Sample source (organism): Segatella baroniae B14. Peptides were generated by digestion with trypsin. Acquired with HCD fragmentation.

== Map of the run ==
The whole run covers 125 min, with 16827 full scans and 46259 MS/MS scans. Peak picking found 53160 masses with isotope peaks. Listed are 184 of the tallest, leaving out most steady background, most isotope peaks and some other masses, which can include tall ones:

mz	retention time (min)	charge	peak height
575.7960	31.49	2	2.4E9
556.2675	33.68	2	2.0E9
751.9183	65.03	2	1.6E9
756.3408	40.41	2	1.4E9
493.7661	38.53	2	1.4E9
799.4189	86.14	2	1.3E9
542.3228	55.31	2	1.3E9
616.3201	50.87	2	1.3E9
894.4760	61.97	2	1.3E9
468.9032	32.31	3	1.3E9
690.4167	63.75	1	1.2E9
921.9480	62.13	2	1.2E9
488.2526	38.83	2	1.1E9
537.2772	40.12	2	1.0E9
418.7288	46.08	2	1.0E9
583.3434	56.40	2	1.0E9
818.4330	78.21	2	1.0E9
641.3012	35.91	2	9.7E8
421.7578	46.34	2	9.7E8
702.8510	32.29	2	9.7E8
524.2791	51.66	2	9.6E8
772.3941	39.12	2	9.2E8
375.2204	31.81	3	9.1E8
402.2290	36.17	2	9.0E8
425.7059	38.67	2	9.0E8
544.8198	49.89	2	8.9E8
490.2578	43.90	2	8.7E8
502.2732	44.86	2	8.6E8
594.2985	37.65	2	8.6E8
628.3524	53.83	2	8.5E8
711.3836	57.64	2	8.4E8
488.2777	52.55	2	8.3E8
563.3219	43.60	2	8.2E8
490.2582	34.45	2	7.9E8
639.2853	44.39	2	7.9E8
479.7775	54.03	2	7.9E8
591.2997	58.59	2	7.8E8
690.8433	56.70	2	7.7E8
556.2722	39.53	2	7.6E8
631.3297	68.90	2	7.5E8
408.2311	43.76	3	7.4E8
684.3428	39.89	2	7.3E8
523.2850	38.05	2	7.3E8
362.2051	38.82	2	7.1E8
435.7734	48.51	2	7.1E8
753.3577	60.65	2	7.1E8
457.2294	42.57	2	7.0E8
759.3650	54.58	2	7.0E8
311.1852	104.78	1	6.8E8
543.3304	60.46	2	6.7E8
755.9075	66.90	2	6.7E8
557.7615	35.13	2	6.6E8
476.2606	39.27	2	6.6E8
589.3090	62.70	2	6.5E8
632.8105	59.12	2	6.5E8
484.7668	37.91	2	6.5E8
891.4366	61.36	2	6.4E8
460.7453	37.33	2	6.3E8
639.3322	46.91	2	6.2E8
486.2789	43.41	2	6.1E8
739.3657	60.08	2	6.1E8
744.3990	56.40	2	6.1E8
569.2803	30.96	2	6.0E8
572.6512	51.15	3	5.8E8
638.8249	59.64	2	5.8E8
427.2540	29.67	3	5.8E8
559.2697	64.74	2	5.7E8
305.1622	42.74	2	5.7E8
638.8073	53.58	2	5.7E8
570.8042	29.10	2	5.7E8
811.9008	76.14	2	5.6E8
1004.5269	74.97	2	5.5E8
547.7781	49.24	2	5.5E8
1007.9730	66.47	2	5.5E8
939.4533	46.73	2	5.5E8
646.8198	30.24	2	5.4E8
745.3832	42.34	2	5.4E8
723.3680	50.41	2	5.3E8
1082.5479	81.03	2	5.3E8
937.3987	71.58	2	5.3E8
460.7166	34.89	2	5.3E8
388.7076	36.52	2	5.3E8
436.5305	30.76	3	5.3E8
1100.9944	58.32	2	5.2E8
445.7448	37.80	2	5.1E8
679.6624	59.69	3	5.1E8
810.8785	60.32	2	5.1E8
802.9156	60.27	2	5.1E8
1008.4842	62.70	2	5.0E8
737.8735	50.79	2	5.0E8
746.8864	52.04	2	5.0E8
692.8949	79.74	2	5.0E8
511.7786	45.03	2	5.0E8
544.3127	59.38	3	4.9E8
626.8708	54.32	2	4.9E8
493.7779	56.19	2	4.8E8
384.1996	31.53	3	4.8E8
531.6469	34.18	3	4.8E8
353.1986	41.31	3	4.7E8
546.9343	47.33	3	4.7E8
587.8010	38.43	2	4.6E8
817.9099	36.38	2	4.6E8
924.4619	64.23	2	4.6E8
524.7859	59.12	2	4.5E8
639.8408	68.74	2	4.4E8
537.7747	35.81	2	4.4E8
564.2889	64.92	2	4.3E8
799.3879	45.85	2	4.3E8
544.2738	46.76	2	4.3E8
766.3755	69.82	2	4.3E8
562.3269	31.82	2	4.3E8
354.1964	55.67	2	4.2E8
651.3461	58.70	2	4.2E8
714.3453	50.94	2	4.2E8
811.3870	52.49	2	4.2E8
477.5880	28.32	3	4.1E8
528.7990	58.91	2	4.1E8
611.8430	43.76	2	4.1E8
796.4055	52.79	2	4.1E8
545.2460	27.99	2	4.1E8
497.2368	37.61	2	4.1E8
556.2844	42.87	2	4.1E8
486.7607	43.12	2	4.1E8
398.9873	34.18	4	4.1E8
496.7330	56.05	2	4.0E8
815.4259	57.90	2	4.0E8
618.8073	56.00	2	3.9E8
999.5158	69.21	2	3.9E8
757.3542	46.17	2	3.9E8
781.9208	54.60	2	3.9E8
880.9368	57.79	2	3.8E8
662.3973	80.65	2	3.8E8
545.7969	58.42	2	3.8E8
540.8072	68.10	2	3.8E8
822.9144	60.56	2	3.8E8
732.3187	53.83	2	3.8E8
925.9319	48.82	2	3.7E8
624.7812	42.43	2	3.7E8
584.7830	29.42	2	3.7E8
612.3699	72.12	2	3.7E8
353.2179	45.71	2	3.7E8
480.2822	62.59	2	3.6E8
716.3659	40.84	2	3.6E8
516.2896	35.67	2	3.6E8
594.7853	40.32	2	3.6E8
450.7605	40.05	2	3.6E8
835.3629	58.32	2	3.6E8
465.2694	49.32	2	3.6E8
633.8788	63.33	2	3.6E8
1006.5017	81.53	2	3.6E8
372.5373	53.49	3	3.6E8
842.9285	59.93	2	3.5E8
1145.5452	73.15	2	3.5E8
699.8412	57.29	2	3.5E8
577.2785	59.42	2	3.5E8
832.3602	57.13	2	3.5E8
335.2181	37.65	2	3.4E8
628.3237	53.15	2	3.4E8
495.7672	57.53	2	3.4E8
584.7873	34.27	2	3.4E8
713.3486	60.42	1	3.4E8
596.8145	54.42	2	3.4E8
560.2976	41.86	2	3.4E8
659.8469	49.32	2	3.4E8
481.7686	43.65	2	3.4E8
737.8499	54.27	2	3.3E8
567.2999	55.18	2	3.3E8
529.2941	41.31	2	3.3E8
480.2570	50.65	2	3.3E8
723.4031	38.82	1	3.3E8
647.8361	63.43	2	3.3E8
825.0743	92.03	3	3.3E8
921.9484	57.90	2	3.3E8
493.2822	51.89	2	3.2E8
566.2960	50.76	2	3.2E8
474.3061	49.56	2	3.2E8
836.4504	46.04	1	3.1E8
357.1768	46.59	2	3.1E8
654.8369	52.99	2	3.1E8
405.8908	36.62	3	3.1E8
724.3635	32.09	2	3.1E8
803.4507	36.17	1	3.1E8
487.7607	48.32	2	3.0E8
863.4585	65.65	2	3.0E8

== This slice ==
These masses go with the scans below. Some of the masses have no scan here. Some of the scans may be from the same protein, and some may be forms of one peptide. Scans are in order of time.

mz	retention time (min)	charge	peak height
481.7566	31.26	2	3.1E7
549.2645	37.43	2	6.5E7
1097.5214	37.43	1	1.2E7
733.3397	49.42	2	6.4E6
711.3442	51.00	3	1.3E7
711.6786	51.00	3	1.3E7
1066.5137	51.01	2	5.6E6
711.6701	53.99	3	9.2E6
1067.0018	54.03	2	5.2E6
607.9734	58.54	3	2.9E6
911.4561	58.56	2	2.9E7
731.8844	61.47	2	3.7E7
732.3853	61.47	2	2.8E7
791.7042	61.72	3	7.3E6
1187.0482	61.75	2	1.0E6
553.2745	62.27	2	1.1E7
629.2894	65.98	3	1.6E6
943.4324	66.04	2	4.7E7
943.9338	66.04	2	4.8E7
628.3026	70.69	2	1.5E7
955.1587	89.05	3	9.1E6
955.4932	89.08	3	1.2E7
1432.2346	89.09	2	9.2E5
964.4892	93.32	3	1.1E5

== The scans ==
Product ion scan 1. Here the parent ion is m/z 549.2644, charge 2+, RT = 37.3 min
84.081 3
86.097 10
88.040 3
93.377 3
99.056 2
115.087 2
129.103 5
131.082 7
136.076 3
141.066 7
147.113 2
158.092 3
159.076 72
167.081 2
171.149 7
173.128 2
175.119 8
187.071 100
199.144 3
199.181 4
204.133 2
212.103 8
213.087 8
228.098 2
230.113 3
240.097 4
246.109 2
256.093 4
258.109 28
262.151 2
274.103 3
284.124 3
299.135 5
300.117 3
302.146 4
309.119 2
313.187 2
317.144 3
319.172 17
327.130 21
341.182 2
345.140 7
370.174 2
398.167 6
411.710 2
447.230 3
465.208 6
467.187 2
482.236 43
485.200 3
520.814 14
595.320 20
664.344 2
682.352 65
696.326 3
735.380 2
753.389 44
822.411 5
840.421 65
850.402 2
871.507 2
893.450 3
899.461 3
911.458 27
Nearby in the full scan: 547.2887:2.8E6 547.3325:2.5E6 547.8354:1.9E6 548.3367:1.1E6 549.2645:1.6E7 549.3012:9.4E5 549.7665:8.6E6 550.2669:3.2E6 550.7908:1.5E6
Peak labels: imm. L/I = 86.097; a1 = 88.040; imm. Y = 136.076; y1-NH3 = 158.092; a2 = 159.076; y1 = 175.119; b2 = 187.071; internal-SAS-H2O = 228.098; a3 = 230.113; b3-H2O = 240.097; internal-SAS = 246.109; b3 = 258.109; y2 = 262.151; y3-NH3 = 302.146; a4 = 317.144; y3 = 319.172; b4-H2O = 327.130; b4 = 345.140; b5-H2O = 398.167; y8-H2O²⁺ = 411.710; y9-H2O²⁺ = 447.230; y4-NH3 = 465.208; y4 = 482.236; b6-H2O = 485.200; y5 = 595.320; y6-H2O = 664.344; y6 = 682.352; y7-H2O = 735.380; y7 = 753.389; y8-H2O = 822.411; y8 = 840.421; y9-H2O = 893.450; y9 = 911.458
Proposed peptides:
  DAASASIYGSR | 99%

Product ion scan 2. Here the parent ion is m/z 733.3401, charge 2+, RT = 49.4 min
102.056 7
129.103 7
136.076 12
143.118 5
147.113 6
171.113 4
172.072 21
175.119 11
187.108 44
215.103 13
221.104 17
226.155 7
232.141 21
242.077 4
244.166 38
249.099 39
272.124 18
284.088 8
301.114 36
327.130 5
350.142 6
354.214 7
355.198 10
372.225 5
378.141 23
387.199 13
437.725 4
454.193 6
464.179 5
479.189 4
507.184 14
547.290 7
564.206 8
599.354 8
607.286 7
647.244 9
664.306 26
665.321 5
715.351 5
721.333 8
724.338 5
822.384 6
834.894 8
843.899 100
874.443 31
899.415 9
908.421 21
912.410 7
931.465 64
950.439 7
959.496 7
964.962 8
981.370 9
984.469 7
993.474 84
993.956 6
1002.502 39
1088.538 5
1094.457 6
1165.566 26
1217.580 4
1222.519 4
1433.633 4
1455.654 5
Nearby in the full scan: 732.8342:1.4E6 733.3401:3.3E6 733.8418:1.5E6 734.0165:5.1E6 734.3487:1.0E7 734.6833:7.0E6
Peak labels: imm. E = 102.056; imm. Y = 136.076; b2 = 172.072; y1 = 175.119; b3-NH3 = 284.088; b3 = 301.114; y3 = 387.199; y8²⁺ = 437.725; b4 = 464.179; y5 = 607.286; y6 = 664.306; p-H2O²⁺ = 724.338; y8 = 874.443; y9 = 931.465; y10 = 1002.502; y11 = 1165.566
Proposed peptides:
  NGEYAGPIGGYPDR | 99%

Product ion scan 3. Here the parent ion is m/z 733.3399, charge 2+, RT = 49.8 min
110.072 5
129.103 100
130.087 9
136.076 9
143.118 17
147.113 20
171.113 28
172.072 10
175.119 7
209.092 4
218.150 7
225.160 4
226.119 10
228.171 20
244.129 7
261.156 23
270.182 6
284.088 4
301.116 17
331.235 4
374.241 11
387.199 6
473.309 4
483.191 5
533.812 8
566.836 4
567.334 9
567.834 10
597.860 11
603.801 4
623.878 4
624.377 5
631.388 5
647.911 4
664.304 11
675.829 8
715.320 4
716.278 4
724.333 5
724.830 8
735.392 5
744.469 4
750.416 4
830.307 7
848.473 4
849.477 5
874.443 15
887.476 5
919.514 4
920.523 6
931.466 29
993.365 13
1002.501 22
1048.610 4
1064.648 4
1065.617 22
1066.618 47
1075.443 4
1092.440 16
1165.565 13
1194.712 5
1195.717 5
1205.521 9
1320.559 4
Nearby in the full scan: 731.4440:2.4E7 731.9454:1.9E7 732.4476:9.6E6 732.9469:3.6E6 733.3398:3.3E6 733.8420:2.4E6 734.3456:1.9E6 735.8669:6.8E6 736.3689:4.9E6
The same precursor as scan 2 and at about the same time. Recurring here: that scan's b3, y1, y3, y6, y8, y9, y10 and y11.
Peak labels: imm. Y = 136.076; b2 = 172.072; y1 = 175.119; internal-AGP = 226.119; b3-NH3 = 284.088; b3 = 301.116; y3 = 387.199; y6 = 664.304; p-H2O²⁺ = 724.333; p-NH3²⁺ = 724.830; y8 = 874.443; y9 = 931.466; y10 = 1002.501; y11 = 1165.565
Proposed peptides:
  NGEYAGPIGGYPDR | 99%

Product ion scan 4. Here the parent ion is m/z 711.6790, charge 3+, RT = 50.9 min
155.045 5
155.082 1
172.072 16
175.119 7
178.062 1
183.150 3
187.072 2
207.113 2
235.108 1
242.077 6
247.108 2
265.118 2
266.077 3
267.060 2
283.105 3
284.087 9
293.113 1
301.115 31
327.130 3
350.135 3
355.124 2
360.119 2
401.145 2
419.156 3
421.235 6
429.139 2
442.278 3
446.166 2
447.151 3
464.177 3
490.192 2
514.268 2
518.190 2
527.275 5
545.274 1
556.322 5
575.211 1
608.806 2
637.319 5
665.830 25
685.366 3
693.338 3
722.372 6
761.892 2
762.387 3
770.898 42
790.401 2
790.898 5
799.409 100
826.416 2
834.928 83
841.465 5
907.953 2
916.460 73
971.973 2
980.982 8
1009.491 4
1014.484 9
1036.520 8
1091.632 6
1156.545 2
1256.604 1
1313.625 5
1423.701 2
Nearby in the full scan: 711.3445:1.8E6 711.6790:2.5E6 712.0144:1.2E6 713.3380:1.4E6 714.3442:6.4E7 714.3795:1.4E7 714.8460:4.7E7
Peak labels: b2-NH3 = 155.045; internal-GP = 155.082; b2 = 172.072; y1 = 175.119; internal-GE = 187.072; internal-YA-CO = 207.113; internal-YA = 235.108; internal-EY-CO = 265.118; b3-H2O = 283.105; b3-NH3 = 284.087; internal-EY = 293.113; b3 = 301.115; internal-GEY = 350.135; y7²⁺ = 421.235; y4 = 442.278; b4-H2O = 446.166; b4-NH3 = 447.151; b4 = 464.177; b5-NH3 = 518.190; y9²⁺ = 527.275; y5 = 556.322; b6-NH3 = 575.211; y10²⁺ = 608.806; y11²⁺ = 637.319; y12²⁺ = 665.830; y6 = 685.366; y13²⁺ = 722.372; y14-H2O²⁺ = 761.892; y14-NH3²⁺ = 762.387; y14²⁺ = 770.898; y15-H2O²⁺ = 790.401; y15-NH3²⁺ = 790.898; y15²⁺ = 799.409; y16-NH3²⁺ = 826.416; y16²⁺ = 834.928; y7 = 841.465; y17-NH3²⁺ = 907.953; y17²⁺ = 916.460; y18-H2O²⁺ = 971.973; y18²⁺ = 980.982; y19²⁺ = 1009.491; y9-NH3 = 1036.520; y11-NH3 = 1256.604; y12-NH3 = 1313.625
Proposed peptides:
  NGEYAGPIGGYPDRENPVAR at M+1 | 99%

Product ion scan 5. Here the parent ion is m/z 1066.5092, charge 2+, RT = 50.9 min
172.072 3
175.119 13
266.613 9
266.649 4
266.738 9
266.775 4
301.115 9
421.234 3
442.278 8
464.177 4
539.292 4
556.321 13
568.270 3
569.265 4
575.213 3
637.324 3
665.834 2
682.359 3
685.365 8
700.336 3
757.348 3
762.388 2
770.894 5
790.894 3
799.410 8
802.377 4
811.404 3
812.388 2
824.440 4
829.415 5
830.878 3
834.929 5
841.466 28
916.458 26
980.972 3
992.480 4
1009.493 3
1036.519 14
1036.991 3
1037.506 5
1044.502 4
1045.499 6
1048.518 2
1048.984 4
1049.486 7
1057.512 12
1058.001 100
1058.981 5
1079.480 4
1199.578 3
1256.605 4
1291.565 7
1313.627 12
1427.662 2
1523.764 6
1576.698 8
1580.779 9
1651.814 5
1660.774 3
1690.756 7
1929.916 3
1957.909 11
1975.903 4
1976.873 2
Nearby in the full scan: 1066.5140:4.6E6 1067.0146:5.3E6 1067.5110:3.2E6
Relative to scan 2, this peptide measures about 666.34 Da heavier. The peaks in common include scan 2's b2, b3, b4 and y1. Moved by the same mass, divided by the ion's charge: scan 2's y8²⁺ to 770.894 (y14²⁺ here).
Peak labels: b2 = 172.072; y1 = 175.119; b3 = 301.115; y4 = 442.278; b4 = 464.177; y5-NH3 = 539.292; y5 = 556.321; b6-NH3 = 575.213; y11²⁺ = 637.324; y12²⁺ = 665.834; y6 = 685.365; y14-NH3²⁺ = 762.388; y14²⁺ = 770.894; y15-NH3²⁺ = 790.894; y15²⁺ = 799.410; b8 = 802.377; y7-NH3 = 824.440; y16²⁺ = 834.929; y7 = 841.466; y17²⁺ = 916.458; y18²⁺ = 980.972; y19²⁺ = 1009.493; y9-NH3 = 1036.519; p-H2O²⁺ = 1057.512; p-NH3²⁺ = 1058.001; b11 = 1079.480; y10-NH3 = 1199.578; y11-NH3 = 1256.605; b13 = 1291.565; y12-NH3 = 1313.627; y14-NH3 = 1523.764; b15 = 1576.698; y15-NH3 = 1580.779; y16-NH3 = 1651.814; b16 = 1690.756; a19 = 1929.916; b19 = 1957.909
Proposed peptides:
  NGEYAGPIGGYPDRENPVAR | 99%

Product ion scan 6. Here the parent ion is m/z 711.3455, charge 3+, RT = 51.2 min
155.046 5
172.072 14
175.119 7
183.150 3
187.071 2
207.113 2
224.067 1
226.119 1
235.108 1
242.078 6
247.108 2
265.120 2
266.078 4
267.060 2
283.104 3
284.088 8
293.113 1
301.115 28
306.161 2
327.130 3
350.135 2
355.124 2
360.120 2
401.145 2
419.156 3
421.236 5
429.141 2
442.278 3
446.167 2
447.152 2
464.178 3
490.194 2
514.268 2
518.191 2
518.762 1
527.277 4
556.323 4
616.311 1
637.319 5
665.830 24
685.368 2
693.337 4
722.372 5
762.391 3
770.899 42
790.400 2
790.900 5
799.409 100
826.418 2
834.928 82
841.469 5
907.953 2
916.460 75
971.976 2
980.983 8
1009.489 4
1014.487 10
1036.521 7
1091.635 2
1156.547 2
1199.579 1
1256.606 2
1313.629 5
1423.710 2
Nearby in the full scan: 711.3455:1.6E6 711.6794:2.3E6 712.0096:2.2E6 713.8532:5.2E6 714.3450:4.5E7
The same neutral mass as scan 5, at another charge and at about the same time. Shared peaks include that scan's y11²⁺, y12²⁺, y14²⁺, y15²⁺, y16²⁺, y17²⁺, y18²⁺ and y19²⁺.
Peak labels: b2-NH3 = 155.046; b2 = 172.072; y1 = 175.119; internal-GE = 187.071; internal-YA-CO = 207.113; internal-AGP = 226.119; internal-YA = 235.108; internal-EY-CO = 265.120; b3-H2O = 283.104; b3-NH3 = 284.088; internal-EY = 293.113; b3 = 301.115; internal-GEY = 350.135; y7²⁺ = 421.236; y4 = 442.278; b4-H2O = 446.167; b4-NH3 = 447.152; b4 = 464.178; b5-NH3 = 518.191; y9-NH3²⁺ = 518.762; y9²⁺ = 527.277; y5 = 556.323; y11²⁺ = 637.319; y12²⁺ = 665.830; y6 = 685.368; y13²⁺ = 722.372; y14-NH3²⁺ = 762.391; y14²⁺ = 770.899; y15-H2O²⁺ = 790.400; y15-NH3²⁺ = 790.900; y15²⁺ = 799.409; y16-NH3²⁺ = 826.418; y16²⁺ = 834.928; y7 = 841.469; y17-NH3²⁺ = 907.953; y17²⁺ = 916.460; y18-H2O²⁺ = 971.976; y18²⁺ = 980.983; y19²⁺ = 1009.489; y9-NH3 = 1036.521; y10-NH3 = 1199.579; y11-NH3 = 1256.606; y12-NH3 = 1313.629
Proposed peptides:
  NGEYAGPIGGYPDRENPVAR | 99%

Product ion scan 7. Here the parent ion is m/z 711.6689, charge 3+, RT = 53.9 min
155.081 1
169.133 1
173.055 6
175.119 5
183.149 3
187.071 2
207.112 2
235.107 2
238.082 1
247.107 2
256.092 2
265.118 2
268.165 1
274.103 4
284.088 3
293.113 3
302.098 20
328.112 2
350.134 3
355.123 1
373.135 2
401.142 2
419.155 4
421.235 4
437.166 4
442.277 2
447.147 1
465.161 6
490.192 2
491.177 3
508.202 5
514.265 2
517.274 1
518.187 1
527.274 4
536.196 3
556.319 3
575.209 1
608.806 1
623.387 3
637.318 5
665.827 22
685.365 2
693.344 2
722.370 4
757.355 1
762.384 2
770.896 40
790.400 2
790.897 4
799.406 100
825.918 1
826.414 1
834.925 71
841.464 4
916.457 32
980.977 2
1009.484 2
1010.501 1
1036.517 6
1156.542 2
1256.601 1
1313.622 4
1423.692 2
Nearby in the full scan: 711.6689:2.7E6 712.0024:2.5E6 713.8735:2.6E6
Against scan 6, the neutral mass is about 0.97 Da heavier. Recurring here: scan 6's y12²⁺, y13²⁺, y14²⁺, y15²⁺, y16²⁺, y17²⁺, y18²⁺ and y19²⁺.
Peak labels: internal-GP = 155.081; b2 = 173.055; y1 = 175.119; internal-GE = 187.071; internal-YA-CO = 207.112; internal-YA = 235.107; internal-EY-CO = 265.118; internal-GPI = 268.165; a3 = 274.103; b3-H2O = 284.088; internal-EY = 293.113; b3 = 302.098; internal-GEY = 350.134; y7²⁺ = 421.235; a4 = 437.166; y4 = 442.277; b4-H2O = 447.147; b4 = 465.161; a5 = 508.202; b5-H2O = 518.187; y9²⁺ = 527.274; b5 = 536.196; y5 = 556.319; b6-H2O = 575.209; y10²⁺ = 608.806; y11²⁺ = 637.318; y12²⁺ = 665.827; y6 = 685.365; y13²⁺ = 722.370; y14-NH3²⁺ = 762.384; y14²⁺ = 770.896; y15-H2O²⁺ = 790.400; y15-NH3²⁺ = 790.897; y15²⁺ = 799.406; y16-H2O²⁺ = 825.918; y16-NH3²⁺ = 826.414; y16²⁺ = 834.925; y7 = 841.464; y17²⁺ = 916.457; y18²⁺ = 980.977; y19²⁺ = 1009.484; y9-NH3 = 1036.517; y11-NH3 = 1256.601; y12-NH3 = 1313.622
Proposed peptides:
  N[Deamidated]GEYAGPIGGYPDRENPVAR | 99%

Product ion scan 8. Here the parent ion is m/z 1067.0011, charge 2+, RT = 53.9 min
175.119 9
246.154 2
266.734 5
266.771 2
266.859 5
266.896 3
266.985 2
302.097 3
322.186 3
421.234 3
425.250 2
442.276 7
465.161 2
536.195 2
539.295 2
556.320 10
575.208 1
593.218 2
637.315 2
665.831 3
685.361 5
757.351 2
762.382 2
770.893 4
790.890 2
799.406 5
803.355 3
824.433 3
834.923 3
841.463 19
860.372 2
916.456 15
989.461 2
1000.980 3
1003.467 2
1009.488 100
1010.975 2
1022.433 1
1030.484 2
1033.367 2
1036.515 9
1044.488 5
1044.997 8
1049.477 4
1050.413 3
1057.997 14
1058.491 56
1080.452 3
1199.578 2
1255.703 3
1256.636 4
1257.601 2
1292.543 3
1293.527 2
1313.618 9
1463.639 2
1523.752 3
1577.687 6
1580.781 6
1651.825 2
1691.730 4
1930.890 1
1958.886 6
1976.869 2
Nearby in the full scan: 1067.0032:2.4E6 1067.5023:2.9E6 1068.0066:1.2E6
The same neutral mass as scan 7, at another charge and at about the same time. Recurring here: scan 7's y7, y11²⁺, y12²⁺, y14²⁺, y15²⁺, y16²⁺, y17²⁺ and y19²⁺.
Peak labels: y1 = 175.119; y2 = 246.154; b3 = 302.097; y4-NH3 = 425.250; y4 = 442.276; b4 = 465.161; b5 = 536.195; y5-NH3 = 539.295; y5 = 556.320; b6-H2O = 575.208; b6 = 593.218; y11²⁺ = 637.315; y12²⁺ = 665.831; y6 = 685.361; y14-NH3²⁺ = 762.382; y14²⁺ = 770.893; y15-NH3²⁺ = 790.890; y15²⁺ = 799.406; b8 = 803.355; y7-NH3 = 824.433; y16²⁺ = 834.923; y7 = 841.463; b9 = 860.372; y17²⁺ = 916.456; y19-NH3²⁺ = 1000.980; y19²⁺ = 1009.488; y9-NH3 = 1036.515; p-H2O²⁺ = 1057.997; p-NH3²⁺ = 1058.491; b11 = 1080.452; y10-NH3 = 1199.578; b13 = 1292.543; y12-NH3 = 1313.618; y14-NH3 = 1523.752; b15 = 1577.687; y15-NH3 = 1580.781; y16-NH3 = 1651.825; b16 = 1691.730; a19 = 1930.890; b19 = 1958.886
Proposed peptides:
  N[Deamidated]GEYAGPIGGYPDRENPVAR | 99%

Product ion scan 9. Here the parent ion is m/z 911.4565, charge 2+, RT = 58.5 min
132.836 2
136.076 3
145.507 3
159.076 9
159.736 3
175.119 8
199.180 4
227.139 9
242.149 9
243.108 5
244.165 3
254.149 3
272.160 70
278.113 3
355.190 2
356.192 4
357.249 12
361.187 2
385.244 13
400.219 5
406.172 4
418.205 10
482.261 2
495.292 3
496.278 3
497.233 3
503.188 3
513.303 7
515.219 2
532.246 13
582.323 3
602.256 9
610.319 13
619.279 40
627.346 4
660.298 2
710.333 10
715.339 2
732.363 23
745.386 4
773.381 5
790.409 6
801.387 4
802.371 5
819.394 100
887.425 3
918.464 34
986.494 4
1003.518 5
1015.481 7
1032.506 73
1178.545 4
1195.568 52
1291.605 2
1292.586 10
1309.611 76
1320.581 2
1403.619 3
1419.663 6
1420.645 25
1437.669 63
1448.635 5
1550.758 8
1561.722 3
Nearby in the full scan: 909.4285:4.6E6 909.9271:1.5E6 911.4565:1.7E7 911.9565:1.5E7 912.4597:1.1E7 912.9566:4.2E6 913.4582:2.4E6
Peak labels: imm. Y = 136.076; b2 = 159.076; y1 = 175.119; internal-IQ = 242.149; internal-QN = 243.108; a3 = 244.165; b3-H2O = 254.149; b3 = 272.160; internal-NY = 278.113; internal-IQN = 356.192; a4 = 357.249; b4 = 385.244; internal-QNY = 406.172; y4 = 418.205; b5-H2O = 495.292; b5-NH3 = 496.278; b5 = 513.303; y5-NH3 = 515.219; y5 = 532.246; y6-NH3 = 602.256; b6-NH3 = 610.319; y6 = 619.279; b6 = 627.346; y13-H2O²⁺ = 710.333; y7-NH3 = 715.339; y7 = 732.363; b7-NH3 = 773.381; b7 = 790.409; y8-H2O = 801.387; y8-NH3 = 802.371; y8 = 819.394; b8-NH3 = 887.425; y9 = 918.464; b9-NH3 = 986.494; b9 = 1003.518; y10-NH3 = 1015.481; y10 = 1032.506; y11-NH3 = 1178.545; y11 = 1195.568; y12-H2O = 1291.605; y12-NH3 = 1292.586; y12 = 1309.611; y13-H2O = 1419.663; y13-NH3 = 1420.645; y13 = 1437.669; y14 = 1550.758
Proposed peptides:
  TGLIQNYNVSLSNGGER | 99%

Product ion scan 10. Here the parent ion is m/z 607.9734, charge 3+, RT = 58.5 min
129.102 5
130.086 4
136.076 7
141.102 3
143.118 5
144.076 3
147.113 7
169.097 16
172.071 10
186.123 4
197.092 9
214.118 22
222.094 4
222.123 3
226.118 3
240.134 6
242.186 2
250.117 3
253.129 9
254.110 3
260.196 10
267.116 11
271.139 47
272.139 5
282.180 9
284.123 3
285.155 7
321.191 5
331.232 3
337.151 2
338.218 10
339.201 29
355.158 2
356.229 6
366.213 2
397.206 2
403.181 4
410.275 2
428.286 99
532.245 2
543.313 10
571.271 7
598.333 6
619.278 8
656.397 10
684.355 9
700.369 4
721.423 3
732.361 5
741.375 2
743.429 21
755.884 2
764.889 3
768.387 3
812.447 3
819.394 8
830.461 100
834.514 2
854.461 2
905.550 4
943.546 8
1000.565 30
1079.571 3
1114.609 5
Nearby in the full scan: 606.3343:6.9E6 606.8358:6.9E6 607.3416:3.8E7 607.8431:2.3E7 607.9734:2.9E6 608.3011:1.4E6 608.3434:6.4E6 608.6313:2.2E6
The same neutral mass as scan 9, in a different charge state and at about the same time. The peaks in common include that scan's y5, y6, y7 and y8.
Peak labels: imm. Y = 136.076; y5 = 532.245; y6 = 619.278; y7 = 732.361; y8 = 819.394
Proposed peptides:
  TGLIQNYNVSLSNGGER | 90%
Further peaks fit a co-eluting peptide: VNGISSLDPALK/2 at m/z 607.34, with y1 = 147.113; b2 = 214.118; y2 = 260.196; b3 = 271.139; y3 = 331.232; y4 = 428.286; y5 = 543.313; y6 = 656.397; y7 = 743.429; y8 = 830.461; y9 = 943.546; y10 = 1000.565; y11 = 1114.609

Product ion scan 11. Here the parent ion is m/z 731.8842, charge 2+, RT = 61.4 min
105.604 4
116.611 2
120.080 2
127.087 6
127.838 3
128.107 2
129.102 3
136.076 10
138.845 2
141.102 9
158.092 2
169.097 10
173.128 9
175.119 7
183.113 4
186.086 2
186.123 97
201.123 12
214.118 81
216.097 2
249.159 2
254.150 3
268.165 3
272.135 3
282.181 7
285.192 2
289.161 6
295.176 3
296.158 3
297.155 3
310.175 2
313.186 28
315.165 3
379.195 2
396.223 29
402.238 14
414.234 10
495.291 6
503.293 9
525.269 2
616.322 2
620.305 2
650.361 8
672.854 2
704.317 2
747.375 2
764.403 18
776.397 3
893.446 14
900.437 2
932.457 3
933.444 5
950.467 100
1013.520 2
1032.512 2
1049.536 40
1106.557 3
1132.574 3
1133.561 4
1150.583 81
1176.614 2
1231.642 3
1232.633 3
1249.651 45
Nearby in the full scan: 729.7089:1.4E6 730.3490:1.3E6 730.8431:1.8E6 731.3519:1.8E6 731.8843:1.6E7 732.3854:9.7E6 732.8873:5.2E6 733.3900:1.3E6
Peak labels: imm. F = 120.080; y1-NH3 = 158.092; internal-VT-CO = 173.128; y1 = 175.119; internal-VT-H2O = 183.113; a2 = 186.123; internal-VT = 201.123; b2 = 214.118; y2-NH3 = 272.135; a3 = 285.192; y2 = 289.161; b3-H2O = 295.176; b3-NH3 = 296.158; b3 = 313.186; b4-H2O = 396.223; b4 = 414.234; b5-H2O = 495.291; y4 = 503.293; y9²⁺ = 525.269; y11-H2O²⁺ = 616.322; y5 = 650.361; y6-NH3 = 747.375; y6 = 764.403; y7 = 893.446; y8-H2O = 932.457; y8-NH3 = 933.444; y8 = 950.467; y9-NH3 = 1032.512; y9 = 1049.536; y10-H2O = 1132.574; y10-NH3 = 1133.561; y10 = 1150.583; y11-H2O = 1231.642; y11-NH3 = 1232.633; y11 = 1249.651
Proposed peptides:
  NVVTVGENFTLNR | 99%

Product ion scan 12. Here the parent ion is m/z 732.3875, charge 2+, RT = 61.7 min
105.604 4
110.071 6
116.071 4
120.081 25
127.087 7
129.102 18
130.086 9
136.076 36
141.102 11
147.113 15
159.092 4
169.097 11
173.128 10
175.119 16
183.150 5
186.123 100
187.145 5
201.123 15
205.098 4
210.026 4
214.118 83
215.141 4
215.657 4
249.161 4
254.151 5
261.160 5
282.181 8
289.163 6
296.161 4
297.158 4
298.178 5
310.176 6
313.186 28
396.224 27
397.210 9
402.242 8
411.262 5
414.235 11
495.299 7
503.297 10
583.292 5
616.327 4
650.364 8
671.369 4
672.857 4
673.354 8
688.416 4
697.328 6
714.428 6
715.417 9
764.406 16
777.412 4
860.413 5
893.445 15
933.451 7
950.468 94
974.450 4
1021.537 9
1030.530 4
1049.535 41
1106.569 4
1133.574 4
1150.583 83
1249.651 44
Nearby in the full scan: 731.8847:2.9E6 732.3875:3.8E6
Peak labels: imm. F = 120.081; internal-VT-CO = 173.128; y1 = 175.119; a2 = 186.123; internal-VT = 201.123; b2 = 214.118; y2 = 289.163; b3-NH3 = 296.161; b3 = 313.186; b4-H2O = 396.224; b4-NH3 = 397.210; y3 = 402.242; b4 = 414.235; y4 = 503.297; y11-H2O²⁺ = 616.327; y5 = 650.364; y6 = 764.406; y7 = 893.445; y8 = 950.468; y9 = 1049.535; y10 = 1150.583; y11 = 1249.651
Proposed peptides:
  NVVTVGENFTLNR at M+1 | 99%

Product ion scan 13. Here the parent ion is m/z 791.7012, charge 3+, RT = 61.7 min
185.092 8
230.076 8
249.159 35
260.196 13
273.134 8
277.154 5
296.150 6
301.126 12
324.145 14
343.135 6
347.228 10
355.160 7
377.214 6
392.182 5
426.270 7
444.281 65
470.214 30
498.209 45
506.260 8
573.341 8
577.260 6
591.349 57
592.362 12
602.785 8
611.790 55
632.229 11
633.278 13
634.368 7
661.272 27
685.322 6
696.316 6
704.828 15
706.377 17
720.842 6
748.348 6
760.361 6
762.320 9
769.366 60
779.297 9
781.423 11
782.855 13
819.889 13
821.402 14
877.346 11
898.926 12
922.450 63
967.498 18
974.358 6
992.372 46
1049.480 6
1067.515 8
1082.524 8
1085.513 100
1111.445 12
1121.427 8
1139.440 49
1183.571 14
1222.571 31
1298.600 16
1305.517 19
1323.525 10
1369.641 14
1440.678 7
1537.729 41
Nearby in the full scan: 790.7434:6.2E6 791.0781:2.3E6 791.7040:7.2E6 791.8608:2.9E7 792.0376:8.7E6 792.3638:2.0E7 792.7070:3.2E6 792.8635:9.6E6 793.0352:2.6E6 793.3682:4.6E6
Peak labels: a2 = 249.159; b2 = 277.154; internal-PAAD = 355.160; y3 = 377.214; b3 = 392.182; y4 = 506.260; b5 = 577.260; y11²⁺ = 685.322; y12²⁺ = 720.842; y13-H2O²⁺ = 760.361; y13²⁺ = 769.366; y6 = 781.423; y14²⁺ = 819.889; y16²⁺ = 898.926; y7 = 967.498; b19²⁺ = 1049.480; y8 = 1082.524; y9 = 1183.571; y10 = 1298.600; y11 = 1369.641; y12 = 1440.678; y13 = 1537.729
Proposed peptides:
  YIDNAGTTPAADTDWFKETTR | 99%
Further peaks fit a co-eluting peptide: SSWHYTDDFPSIK/2 at m/z 791.86, with y2 = 260.196; y3 = 347.228; y4 = 444.281; b4 = 498.209; y5 = 591.349; b5 = 661.272; y6 = 706.377; b6 = 762.320; y7 = 821.402; b7 = 877.346; y8 = 922.450; b8 = 992.372; y9 = 1085.513; b9 = 1139.440; y10 = 1222.571; b11 = 1323.525

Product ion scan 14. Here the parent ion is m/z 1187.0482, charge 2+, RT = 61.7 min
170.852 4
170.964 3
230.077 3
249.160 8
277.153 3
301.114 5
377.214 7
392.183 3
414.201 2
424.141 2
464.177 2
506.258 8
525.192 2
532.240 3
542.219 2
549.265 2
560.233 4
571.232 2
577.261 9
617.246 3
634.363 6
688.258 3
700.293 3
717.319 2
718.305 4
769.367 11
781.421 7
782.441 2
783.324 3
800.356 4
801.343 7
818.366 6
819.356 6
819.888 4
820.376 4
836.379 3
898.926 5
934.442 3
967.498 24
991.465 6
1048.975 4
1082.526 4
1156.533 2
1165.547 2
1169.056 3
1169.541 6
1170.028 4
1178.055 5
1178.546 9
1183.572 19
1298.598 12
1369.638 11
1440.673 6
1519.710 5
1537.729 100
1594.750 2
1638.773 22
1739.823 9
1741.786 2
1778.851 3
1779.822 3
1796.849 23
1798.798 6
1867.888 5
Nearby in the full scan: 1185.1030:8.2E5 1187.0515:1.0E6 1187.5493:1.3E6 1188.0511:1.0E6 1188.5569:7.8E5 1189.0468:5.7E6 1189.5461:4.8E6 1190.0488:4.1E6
The same neutral mass as scan 13, in a different charge state and at about the same time. Shared peaks include that scan's y9, y10, y11, y12, y13, y13²⁺, y14²⁺ and y16²⁺.
Peak labels: internal-DN = 230.077; a2 = 249.160; b2 = 277.153; internal-DNA = 301.114; y3 = 377.214; b3 = 392.183; internal-IDNA = 414.201; y4 = 506.258; a5 = 549.265; b5-NH3 = 560.233; internal-PAADTD = 571.232; b5 = 577.261; b7-H2O = 717.319; b7-NH3 = 718.305; y13²⁺ = 769.367; y6 = 781.421; b8-H2O = 818.366; b8-NH3 = 819.356; y14²⁺ = 819.888; b8 = 836.379; y16²⁺ = 898.926; y7 = 967.498; y18²⁺ = 991.465; y19²⁺ = 1048.975; y8 = 1082.526; p-H2O²⁺ = 1178.055; p-NH3²⁺ = 1178.546; y9 = 1183.572; y10 = 1298.598; y11 = 1369.638; y12 = 1440.673; y13-H2O = 1519.710; y13 = 1537.729; y14 = 1638.773; y15 = 1739.823; y16-NH3 = 1779.822; y16 = 1796.849; y17 = 1867.888
Proposed peptides:
  YIDNAGTTPAADTDWFKETTR | 99%

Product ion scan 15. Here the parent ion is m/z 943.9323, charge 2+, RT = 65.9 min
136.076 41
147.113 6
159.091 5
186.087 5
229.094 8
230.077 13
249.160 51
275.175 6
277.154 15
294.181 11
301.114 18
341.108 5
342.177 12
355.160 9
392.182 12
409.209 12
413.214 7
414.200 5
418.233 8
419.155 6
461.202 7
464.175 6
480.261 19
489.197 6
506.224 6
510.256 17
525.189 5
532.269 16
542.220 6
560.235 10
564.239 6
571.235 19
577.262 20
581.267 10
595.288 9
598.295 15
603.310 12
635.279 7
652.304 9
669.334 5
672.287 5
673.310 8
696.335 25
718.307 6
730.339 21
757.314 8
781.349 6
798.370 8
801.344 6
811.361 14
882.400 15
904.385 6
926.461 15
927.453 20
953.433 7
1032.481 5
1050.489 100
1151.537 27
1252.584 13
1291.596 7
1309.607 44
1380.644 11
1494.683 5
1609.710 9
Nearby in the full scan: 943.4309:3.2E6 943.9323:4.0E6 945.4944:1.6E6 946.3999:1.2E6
Peak labels: imm. Y = 136.076; y1 = 147.113; imm. W = 159.091; internal-NA = 186.087; internal-DN = 230.077; a2 = 249.160; b2 = 277.154; y2 = 294.181; internal-DNA = 301.114; internal-PAAD = 355.160; b3 = 392.182; internal-IDNA = 414.200; y3 = 480.261; b4-NH3 = 489.197; b4 = 506.224; b5-NH3 = 560.235; internal-PAADTD = 571.235; b5 = 577.262; y4 = 595.288; y5 = 696.335; b7-NH3 = 718.307; y6 = 811.361; y7 = 882.400; y8 = 953.433; y9-H2O = 1032.481; y9 = 1050.489; y10 = 1151.537; y11 = 1252.584; y12 = 1309.607; y13 = 1380.644; y14 = 1494.683; y15 = 1609.710
Proposed peptides:
  YIDNAGTTPAADTDWFK at M+1 | 99%

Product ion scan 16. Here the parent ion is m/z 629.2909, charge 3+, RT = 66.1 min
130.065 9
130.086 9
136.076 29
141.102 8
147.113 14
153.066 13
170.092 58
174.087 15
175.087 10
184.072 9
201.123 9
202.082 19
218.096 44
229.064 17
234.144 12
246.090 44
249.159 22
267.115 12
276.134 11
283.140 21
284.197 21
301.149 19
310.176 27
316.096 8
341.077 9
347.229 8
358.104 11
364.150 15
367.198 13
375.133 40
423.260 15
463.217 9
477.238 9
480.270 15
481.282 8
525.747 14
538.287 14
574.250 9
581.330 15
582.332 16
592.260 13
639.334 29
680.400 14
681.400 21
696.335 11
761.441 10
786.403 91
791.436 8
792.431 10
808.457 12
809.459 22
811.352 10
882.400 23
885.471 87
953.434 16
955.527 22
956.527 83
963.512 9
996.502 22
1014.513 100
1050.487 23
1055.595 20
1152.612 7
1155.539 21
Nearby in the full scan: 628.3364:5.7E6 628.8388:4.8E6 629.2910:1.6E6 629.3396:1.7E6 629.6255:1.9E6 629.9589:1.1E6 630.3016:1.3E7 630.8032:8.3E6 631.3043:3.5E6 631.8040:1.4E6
Against scan 13, the neutral mass is about 487.23 Da lighter. Moved by the same mass: that scan's y9 to 696.335 (y5 here), y10 to 811.352 (y6 here), y11 to 882.400 (y7 here), y12 to 953.434 (y8 here), y13 to 1050.487 (y9 here).
Peak labels: y1-NH3 = 130.086; imm. Y = 136.076; y1 = 147.113; a2 = 249.159; y9²⁺ = 525.747; y5 = 696.335; y6 = 811.352; y7 = 882.400; y8 = 953.434; y9 = 1050.487
Proposed peptides:
  YIDNAGTTPAADTDWFK | 90%
Further peaks fit a co-eluting peptide: NSVFQVTLGYK/2 at m/z 628.34, with b2 = 202.082; b3 = 301.149; y2 = 310.176; y3 = 367.198; y5 = 581.330; y6 = 680.400; y7 = 808.457; y8 = 955.527

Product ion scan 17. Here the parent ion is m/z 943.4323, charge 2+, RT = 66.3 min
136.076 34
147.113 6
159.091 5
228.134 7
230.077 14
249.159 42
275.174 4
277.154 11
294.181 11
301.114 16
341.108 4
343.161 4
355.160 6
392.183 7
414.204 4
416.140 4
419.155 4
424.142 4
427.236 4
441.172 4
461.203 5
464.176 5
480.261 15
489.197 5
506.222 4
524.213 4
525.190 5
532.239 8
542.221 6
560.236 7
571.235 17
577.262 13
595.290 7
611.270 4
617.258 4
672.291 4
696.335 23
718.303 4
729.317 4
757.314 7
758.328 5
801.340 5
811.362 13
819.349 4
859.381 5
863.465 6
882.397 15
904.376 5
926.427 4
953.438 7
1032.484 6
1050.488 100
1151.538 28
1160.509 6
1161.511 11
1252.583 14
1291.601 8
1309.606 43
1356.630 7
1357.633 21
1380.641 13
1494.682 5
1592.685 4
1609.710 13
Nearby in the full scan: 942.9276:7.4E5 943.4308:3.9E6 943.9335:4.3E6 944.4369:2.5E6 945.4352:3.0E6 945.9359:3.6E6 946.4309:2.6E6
The same neutral mass as scan 16, in a different charge state and at about the same time. Recurring here: scan 16's y1, y5, y6, y7, y8 and y9.
Peak labels: imm. Y = 136.076; y1 = 147.113; imm. W = 159.091; internal-DN = 230.077; a2 = 249.159; b2 = 277.154; y2 = 294.181; internal-DNA = 301.114; internal-IDN = 343.161; internal-PAAD = 355.160; b3 = 392.183; y3 = 480.261; b4-NH3 = 489.197; b4 = 506.222; b5-NH3 = 560.236; internal-PAADTD = 571.235; b5 = 577.262; y4 = 595.290; b6-NH3 = 617.258; y5 = 696.335; b7-NH3 = 718.303; y6 = 811.362; b8-NH3 = 819.349; y7 = 882.397; y8 = 953.438; y9-H2O = 1032.484; y9 = 1050.488; y10 = 1151.538; y11 = 1252.583; y12 = 1309.606; y13 = 1380.641; y14 = 1494.682; b15 = 1592.685; y15 = 1609.710
Proposed peptides:
  YIDNAGTTPAADTDWFK | 99%

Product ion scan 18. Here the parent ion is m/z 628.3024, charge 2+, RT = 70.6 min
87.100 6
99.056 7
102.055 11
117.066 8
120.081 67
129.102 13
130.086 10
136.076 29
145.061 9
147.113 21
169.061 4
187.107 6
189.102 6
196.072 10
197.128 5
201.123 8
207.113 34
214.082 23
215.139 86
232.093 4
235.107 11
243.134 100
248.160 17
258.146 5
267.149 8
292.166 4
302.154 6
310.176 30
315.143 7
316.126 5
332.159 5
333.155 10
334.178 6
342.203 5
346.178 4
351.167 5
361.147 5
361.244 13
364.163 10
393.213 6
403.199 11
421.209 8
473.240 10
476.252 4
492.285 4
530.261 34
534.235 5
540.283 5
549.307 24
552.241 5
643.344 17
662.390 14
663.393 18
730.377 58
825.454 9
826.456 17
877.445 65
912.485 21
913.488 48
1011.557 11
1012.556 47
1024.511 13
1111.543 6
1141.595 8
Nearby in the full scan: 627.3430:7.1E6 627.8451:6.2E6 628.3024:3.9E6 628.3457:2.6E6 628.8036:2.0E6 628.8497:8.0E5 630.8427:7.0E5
Peak labels: a2 = 117.066; imm. F = 120.081; y1-H2O = 129.102; y1-NH3 = 130.086; imm. Y = 136.076; b2 = 145.061; y1 = 147.113; b3-H2O = 214.082; b3 = 232.093; internal-SLG = 258.146; y2-H2O = 292.166; y2 = 310.176; internal-LGY = 334.178; b4-H2O = 361.147; internal-SLGY = 421.209; y3 = 473.240; y4 = 530.261; y5 = 643.344; y6 = 730.377; y7 = 877.445; y8 = 1024.511; y9 = 1111.543
Proposed peptides:
  GSSFFSLGYYK | 99%
Further peaks fit a co-eluting peptide: LEVSYLGMITK/2 at m/z 627.34, with b2 = 243.134; y2 = 248.160; b3 = 342.203; y3 = 361.244; y4 = 492.285; y5 = 549.307; y6 = 662.390; y7 = 825.454; y8 = 912.485; y9 = 1011.557

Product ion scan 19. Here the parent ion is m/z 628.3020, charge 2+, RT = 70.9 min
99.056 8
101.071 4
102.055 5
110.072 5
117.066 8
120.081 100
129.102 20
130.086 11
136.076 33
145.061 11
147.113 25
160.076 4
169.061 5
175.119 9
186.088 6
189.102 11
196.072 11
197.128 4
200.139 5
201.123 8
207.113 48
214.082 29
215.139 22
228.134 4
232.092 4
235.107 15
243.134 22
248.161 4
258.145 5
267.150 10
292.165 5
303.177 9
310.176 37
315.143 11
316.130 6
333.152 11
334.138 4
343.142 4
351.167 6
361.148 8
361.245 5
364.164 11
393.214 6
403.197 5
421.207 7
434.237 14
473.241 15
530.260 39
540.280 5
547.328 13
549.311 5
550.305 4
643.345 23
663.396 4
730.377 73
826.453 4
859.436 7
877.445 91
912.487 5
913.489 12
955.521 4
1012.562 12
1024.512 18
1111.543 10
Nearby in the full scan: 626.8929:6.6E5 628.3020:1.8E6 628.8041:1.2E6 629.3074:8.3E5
The same precursor as scan 18 and at about the same time. The peaks in common include that scan's y2, y3, y4, y5, y6, y7, y8 and y9.
Peak labels: a2 = 117.066; imm. F = 120.081; y1-H2O = 129.102; y1-NH3 = 130.086; imm. Y = 136.076; b2 = 145.061; y1 = 147.113; internal-SL = 201.123; internal-SF-CO = 207.113; b3-H2O = 214.082; b3 = 232.092; internal-SF = 235.107; internal-SLG = 258.145; y2-H2O = 292.165; y2 = 310.176; b4-H2O = 361.148; internal-SLGY = 421.207; y3 = 473.241; y4 = 530.260; y5 = 643.345; y6 = 730.377; y7-H2O = 859.436; y7 = 877.445; y8 = 1024.512; y9 = 1111.543
Proposed peptides:
  GSSFFSLGYYK | 99%

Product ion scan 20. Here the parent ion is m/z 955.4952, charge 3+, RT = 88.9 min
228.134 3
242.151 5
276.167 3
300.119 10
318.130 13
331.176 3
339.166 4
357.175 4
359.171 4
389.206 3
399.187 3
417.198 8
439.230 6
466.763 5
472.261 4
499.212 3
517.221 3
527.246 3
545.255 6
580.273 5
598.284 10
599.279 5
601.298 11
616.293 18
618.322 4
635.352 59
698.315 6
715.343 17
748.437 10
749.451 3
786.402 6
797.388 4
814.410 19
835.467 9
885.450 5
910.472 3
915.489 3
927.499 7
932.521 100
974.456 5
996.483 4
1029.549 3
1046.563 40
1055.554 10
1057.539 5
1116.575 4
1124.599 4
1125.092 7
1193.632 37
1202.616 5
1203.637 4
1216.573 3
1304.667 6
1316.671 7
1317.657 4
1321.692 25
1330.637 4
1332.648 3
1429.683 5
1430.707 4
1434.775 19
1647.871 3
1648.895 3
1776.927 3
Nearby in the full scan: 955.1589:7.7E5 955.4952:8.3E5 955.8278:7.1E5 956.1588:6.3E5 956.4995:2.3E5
Peak labels: internal-VQ = 228.134; internal-LQ = 242.151; y2 = 276.167; b3-H2O = 300.119; b3 = 318.130; internal-EVQ-H2O = 339.166; internal-EVQ = 357.175; internal-FNP = 359.171; a4 = 389.206; b4-H2O = 399.187; b4 = 417.198; y3 = 439.230; y8²⁺ = 466.763; b5-H2O = 527.246; b5 = 545.255; b6-H2O = 598.284; internal-PGGFLE = 601.298; b6 = 616.293; y5-NH3 = 618.322; y5 = 635.352; y6 = 748.437; y7 = 835.467; y8-NH3 = 915.489; y8 = 932.521; b10 = 974.456; y9 = 1046.563; y20²⁺ = 1124.599; y20²⁺ M+1 = 1125.092; y10 = 1193.632; y11-NH3 = 1304.667; y11 = 1321.692; b13 = 1330.637; b14 = 1429.683; y12 = 1434.775; y14 = 1647.871; y15 = 1776.927
Proposed peptides:
  TSEVQAPGGFLENVLQFNPSLPVYTR at M+1 | 99%

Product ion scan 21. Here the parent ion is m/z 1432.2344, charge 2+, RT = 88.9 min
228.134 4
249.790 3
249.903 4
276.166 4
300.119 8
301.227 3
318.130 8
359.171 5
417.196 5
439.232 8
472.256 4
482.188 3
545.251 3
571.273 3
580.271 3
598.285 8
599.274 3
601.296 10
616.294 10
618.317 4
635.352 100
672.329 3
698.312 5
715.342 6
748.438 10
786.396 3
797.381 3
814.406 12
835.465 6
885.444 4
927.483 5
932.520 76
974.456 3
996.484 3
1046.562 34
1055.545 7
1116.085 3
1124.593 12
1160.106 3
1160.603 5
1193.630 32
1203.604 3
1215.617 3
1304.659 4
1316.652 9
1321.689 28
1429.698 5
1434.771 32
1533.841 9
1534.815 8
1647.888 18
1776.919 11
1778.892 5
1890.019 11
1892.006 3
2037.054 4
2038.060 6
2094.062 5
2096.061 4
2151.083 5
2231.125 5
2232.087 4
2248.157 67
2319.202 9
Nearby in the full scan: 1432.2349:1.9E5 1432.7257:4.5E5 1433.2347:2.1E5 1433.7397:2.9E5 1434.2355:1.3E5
Peak labels: internal-VQ = 228.134; y2 = 276.166; b3-H2O = 300.119; b3 = 318.130; internal-FNP = 359.171; b4 = 417.196; y3 = 439.232; internal-PGGFL = 472.256; b5 = 545.251; b6-H2O = 598.285; b6-NH3 = 599.274; internal-PGGFLE = 601.296; b6 = 616.294; y5-NH3 = 618.317; y5 = 635.352; y6 = 748.438; y7 = 835.465; y8 = 932.520; b10 = 974.456; y9 = 1046.562; y20-NH3²⁺ = 1116.085; y20²⁺ = 1124.593; y21²⁺ = 1160.106; y21²⁺ M+1 = 1160.603; y10 = 1193.630; y22-NH3²⁺ = 1215.617; y11-NH3 = 1304.659; y11 = 1321.689; b14 = 1429.698; y12 = 1434.771; y13 = 1533.841; y14 = 1647.888; y15 = 1776.919; y16 = 1890.019; y17 = 2037.054; y17 M+1 = 2038.060; y20-NH3 = 2231.125; y20 = 2248.157; y21 = 2319.202
Proposed peptides:
  TSEVQAPGGFLENVLQFNPSLPVYTR | 99%

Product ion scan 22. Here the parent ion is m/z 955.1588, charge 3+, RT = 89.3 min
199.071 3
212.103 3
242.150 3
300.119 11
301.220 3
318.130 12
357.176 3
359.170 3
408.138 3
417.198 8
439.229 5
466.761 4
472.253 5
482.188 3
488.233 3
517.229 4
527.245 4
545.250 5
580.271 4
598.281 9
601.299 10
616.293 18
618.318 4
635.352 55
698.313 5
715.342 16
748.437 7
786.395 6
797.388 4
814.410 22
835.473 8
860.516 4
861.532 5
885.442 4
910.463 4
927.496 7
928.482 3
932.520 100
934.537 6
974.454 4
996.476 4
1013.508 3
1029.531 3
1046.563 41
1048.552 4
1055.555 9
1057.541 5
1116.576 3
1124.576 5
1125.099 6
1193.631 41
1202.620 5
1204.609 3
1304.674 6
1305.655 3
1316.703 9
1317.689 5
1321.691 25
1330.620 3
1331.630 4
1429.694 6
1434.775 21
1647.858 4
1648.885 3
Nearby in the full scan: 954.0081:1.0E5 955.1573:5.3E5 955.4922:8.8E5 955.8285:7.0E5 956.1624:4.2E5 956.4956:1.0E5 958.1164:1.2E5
Same neutral mass as scan 21, at another charge and at about the same time. The peaks in common include scan 21's y5, y6, y7, y8, y9, y10, y11 and y12.
Peak labels: internal-NP = 212.103; internal-LQ = 242.150; b3-H2O = 300.119; b3 = 318.130; internal-EVQ = 357.176; internal-FNP = 359.170; b4 = 417.198; y3 = 439.229; y8²⁺ = 466.761; internal-PGGFL = 472.253; b5-H2O = 527.245; b6-H2O = 598.281; internal-PGGFLE = 601.299; b6 = 616.293; y5 = 635.352; y6 = 748.437; y7 = 835.473; y8 = 932.520; b10 = 974.454; y9-NH3 = 1029.531; y9 = 1046.563; y10 = 1193.631; y11-NH3 = 1304.674; y11 = 1321.691; b13 = 1330.620; b13 M+1 = 1331.630; b14 = 1429.694; y12 = 1434.775
Proposed peptides:
  TSEVQAPGGFLENVLQFNPSLPVYTR | 99%

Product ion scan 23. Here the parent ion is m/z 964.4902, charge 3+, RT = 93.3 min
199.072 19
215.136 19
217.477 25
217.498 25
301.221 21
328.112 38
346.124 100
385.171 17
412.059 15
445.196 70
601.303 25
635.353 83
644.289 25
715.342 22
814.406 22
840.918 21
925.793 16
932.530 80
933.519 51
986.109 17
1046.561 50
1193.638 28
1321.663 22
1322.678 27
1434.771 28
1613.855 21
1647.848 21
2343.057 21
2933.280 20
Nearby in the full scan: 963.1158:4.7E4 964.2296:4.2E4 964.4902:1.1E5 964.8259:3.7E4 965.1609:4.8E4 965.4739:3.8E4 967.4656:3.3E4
Peak labels: b2-H2O = 199.072; b3-H2O = 328.112; b3 = 346.124; b4 = 445.196; internal-PGGFLE = 601.303; y5 = 635.353; b6 = 644.289; y8 = 932.530; y9 = 1046.561; y10 = 1193.638; y12 = 1434.771
Proposed peptides:
  [Formyl]-TSEVQAPGGFLENVLQFNPSLPVYTR | 40%

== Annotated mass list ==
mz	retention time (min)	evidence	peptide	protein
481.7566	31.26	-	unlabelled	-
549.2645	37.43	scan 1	DAASASIYGSR	TonB-dependent outer membrane receptor (D8DUK7)
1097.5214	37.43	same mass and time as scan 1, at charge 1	DAASASIYGSR	TonB-dependent outer membrane receptor (D8DUK7)
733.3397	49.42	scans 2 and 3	NGEYAGPIGGYPDR	TonB-dependent outer membrane receptor (D8DUK7)
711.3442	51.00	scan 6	NGEYAGPIGGYPDRENPVAR	TonB-dependent outer membrane receptor (D8DUK7)
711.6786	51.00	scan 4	NGEYAGPIGGYPDRENPVAR at M+1	TonB-dependent outer membrane receptor (D8DUK7)
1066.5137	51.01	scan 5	NGEYAGPIGGYPDRENPVAR	TonB-dependent outer membrane receptor (D8DUK7)
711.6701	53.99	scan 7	N[Deamidated]GEYAGPIGGYPDRENPVAR	TonB-dependent outer membrane receptor (D8DUK7)
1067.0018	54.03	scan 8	N[Deamidated]GEYAGPIGGYPDRENPVAR	TonB-dependent outer membrane receptor (D8DUK7)
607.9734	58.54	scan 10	TGLIQNYNVSLSNGGER	TonB-dependent outer membrane receptor (D8DUK7)
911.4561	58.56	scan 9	TGLIQNYNVSLSNGGER	TonB-dependent outer membrane receptor (D8DUK7)
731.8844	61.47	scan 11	NVVTVGENFTLNR	TonB-dependent outer membrane receptor (D8DUK7)
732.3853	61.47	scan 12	NVVTVGENFTLNR at M+1	TonB-dependent outer membrane receptor (D8DUK7)
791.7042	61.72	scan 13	YIDNAGTTPAADTDWFKETTR	TonB-dependent outer membrane receptor (D8DUK7)
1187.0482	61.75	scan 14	YIDNAGTTPAADTDWFKETTR	TonB-dependent outer membrane receptor (D8DUK7)
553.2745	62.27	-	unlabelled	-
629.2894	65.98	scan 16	YIDNAGTTPAADTDWFK	TonB-dependent outer membrane receptor (D8DUK7)
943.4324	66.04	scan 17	YIDNAGTTPAADTDWFK	TonB-dependent outer membrane receptor (D8DUK7)
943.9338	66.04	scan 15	YIDNAGTTPAADTDWFK at M+1	TonB-dependent outer membrane receptor (D8DUK7)
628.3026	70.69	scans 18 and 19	GSSFFSLGYYK	TonB-dependent outer membrane receptor (D8DUK7)
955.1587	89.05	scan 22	TSEVQAPGGFLENVLQFNPSLPVYTR	TonB-dependent outer membrane receptor (D8DUK7)
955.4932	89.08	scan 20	TSEVQAPGGFLENVLQFNPSLPVYTR at M+1	TonB-dependent outer membrane receptor (D8DUK7)
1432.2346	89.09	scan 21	TSEVQAPGGFLENVLQFNPSLPVYTR	TonB-dependent outer membrane receptor (D8DUK7)
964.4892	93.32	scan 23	[Formyl]-TSEVQAPGGFLENVLQFNPSLPVYTR (only a guess)	TonB-dependent outer membrane receptor (D8DUK7), if the peptide is right

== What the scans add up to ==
- Scans 1, 2, 3, 4, 5, 6, 7, 8, 9, 10, 11, 12, 13, 14, 15, 16, 17, 18, 19, 20, 21 and 22: 9 peptides of TonB-dependent outer membrane receptor (PBR_2400, D8DUK7, Segatella baroniae). These scans cover residues 190-200, 287-335 and 365-423 of its 1023 residues. Scan 23 may belong here too.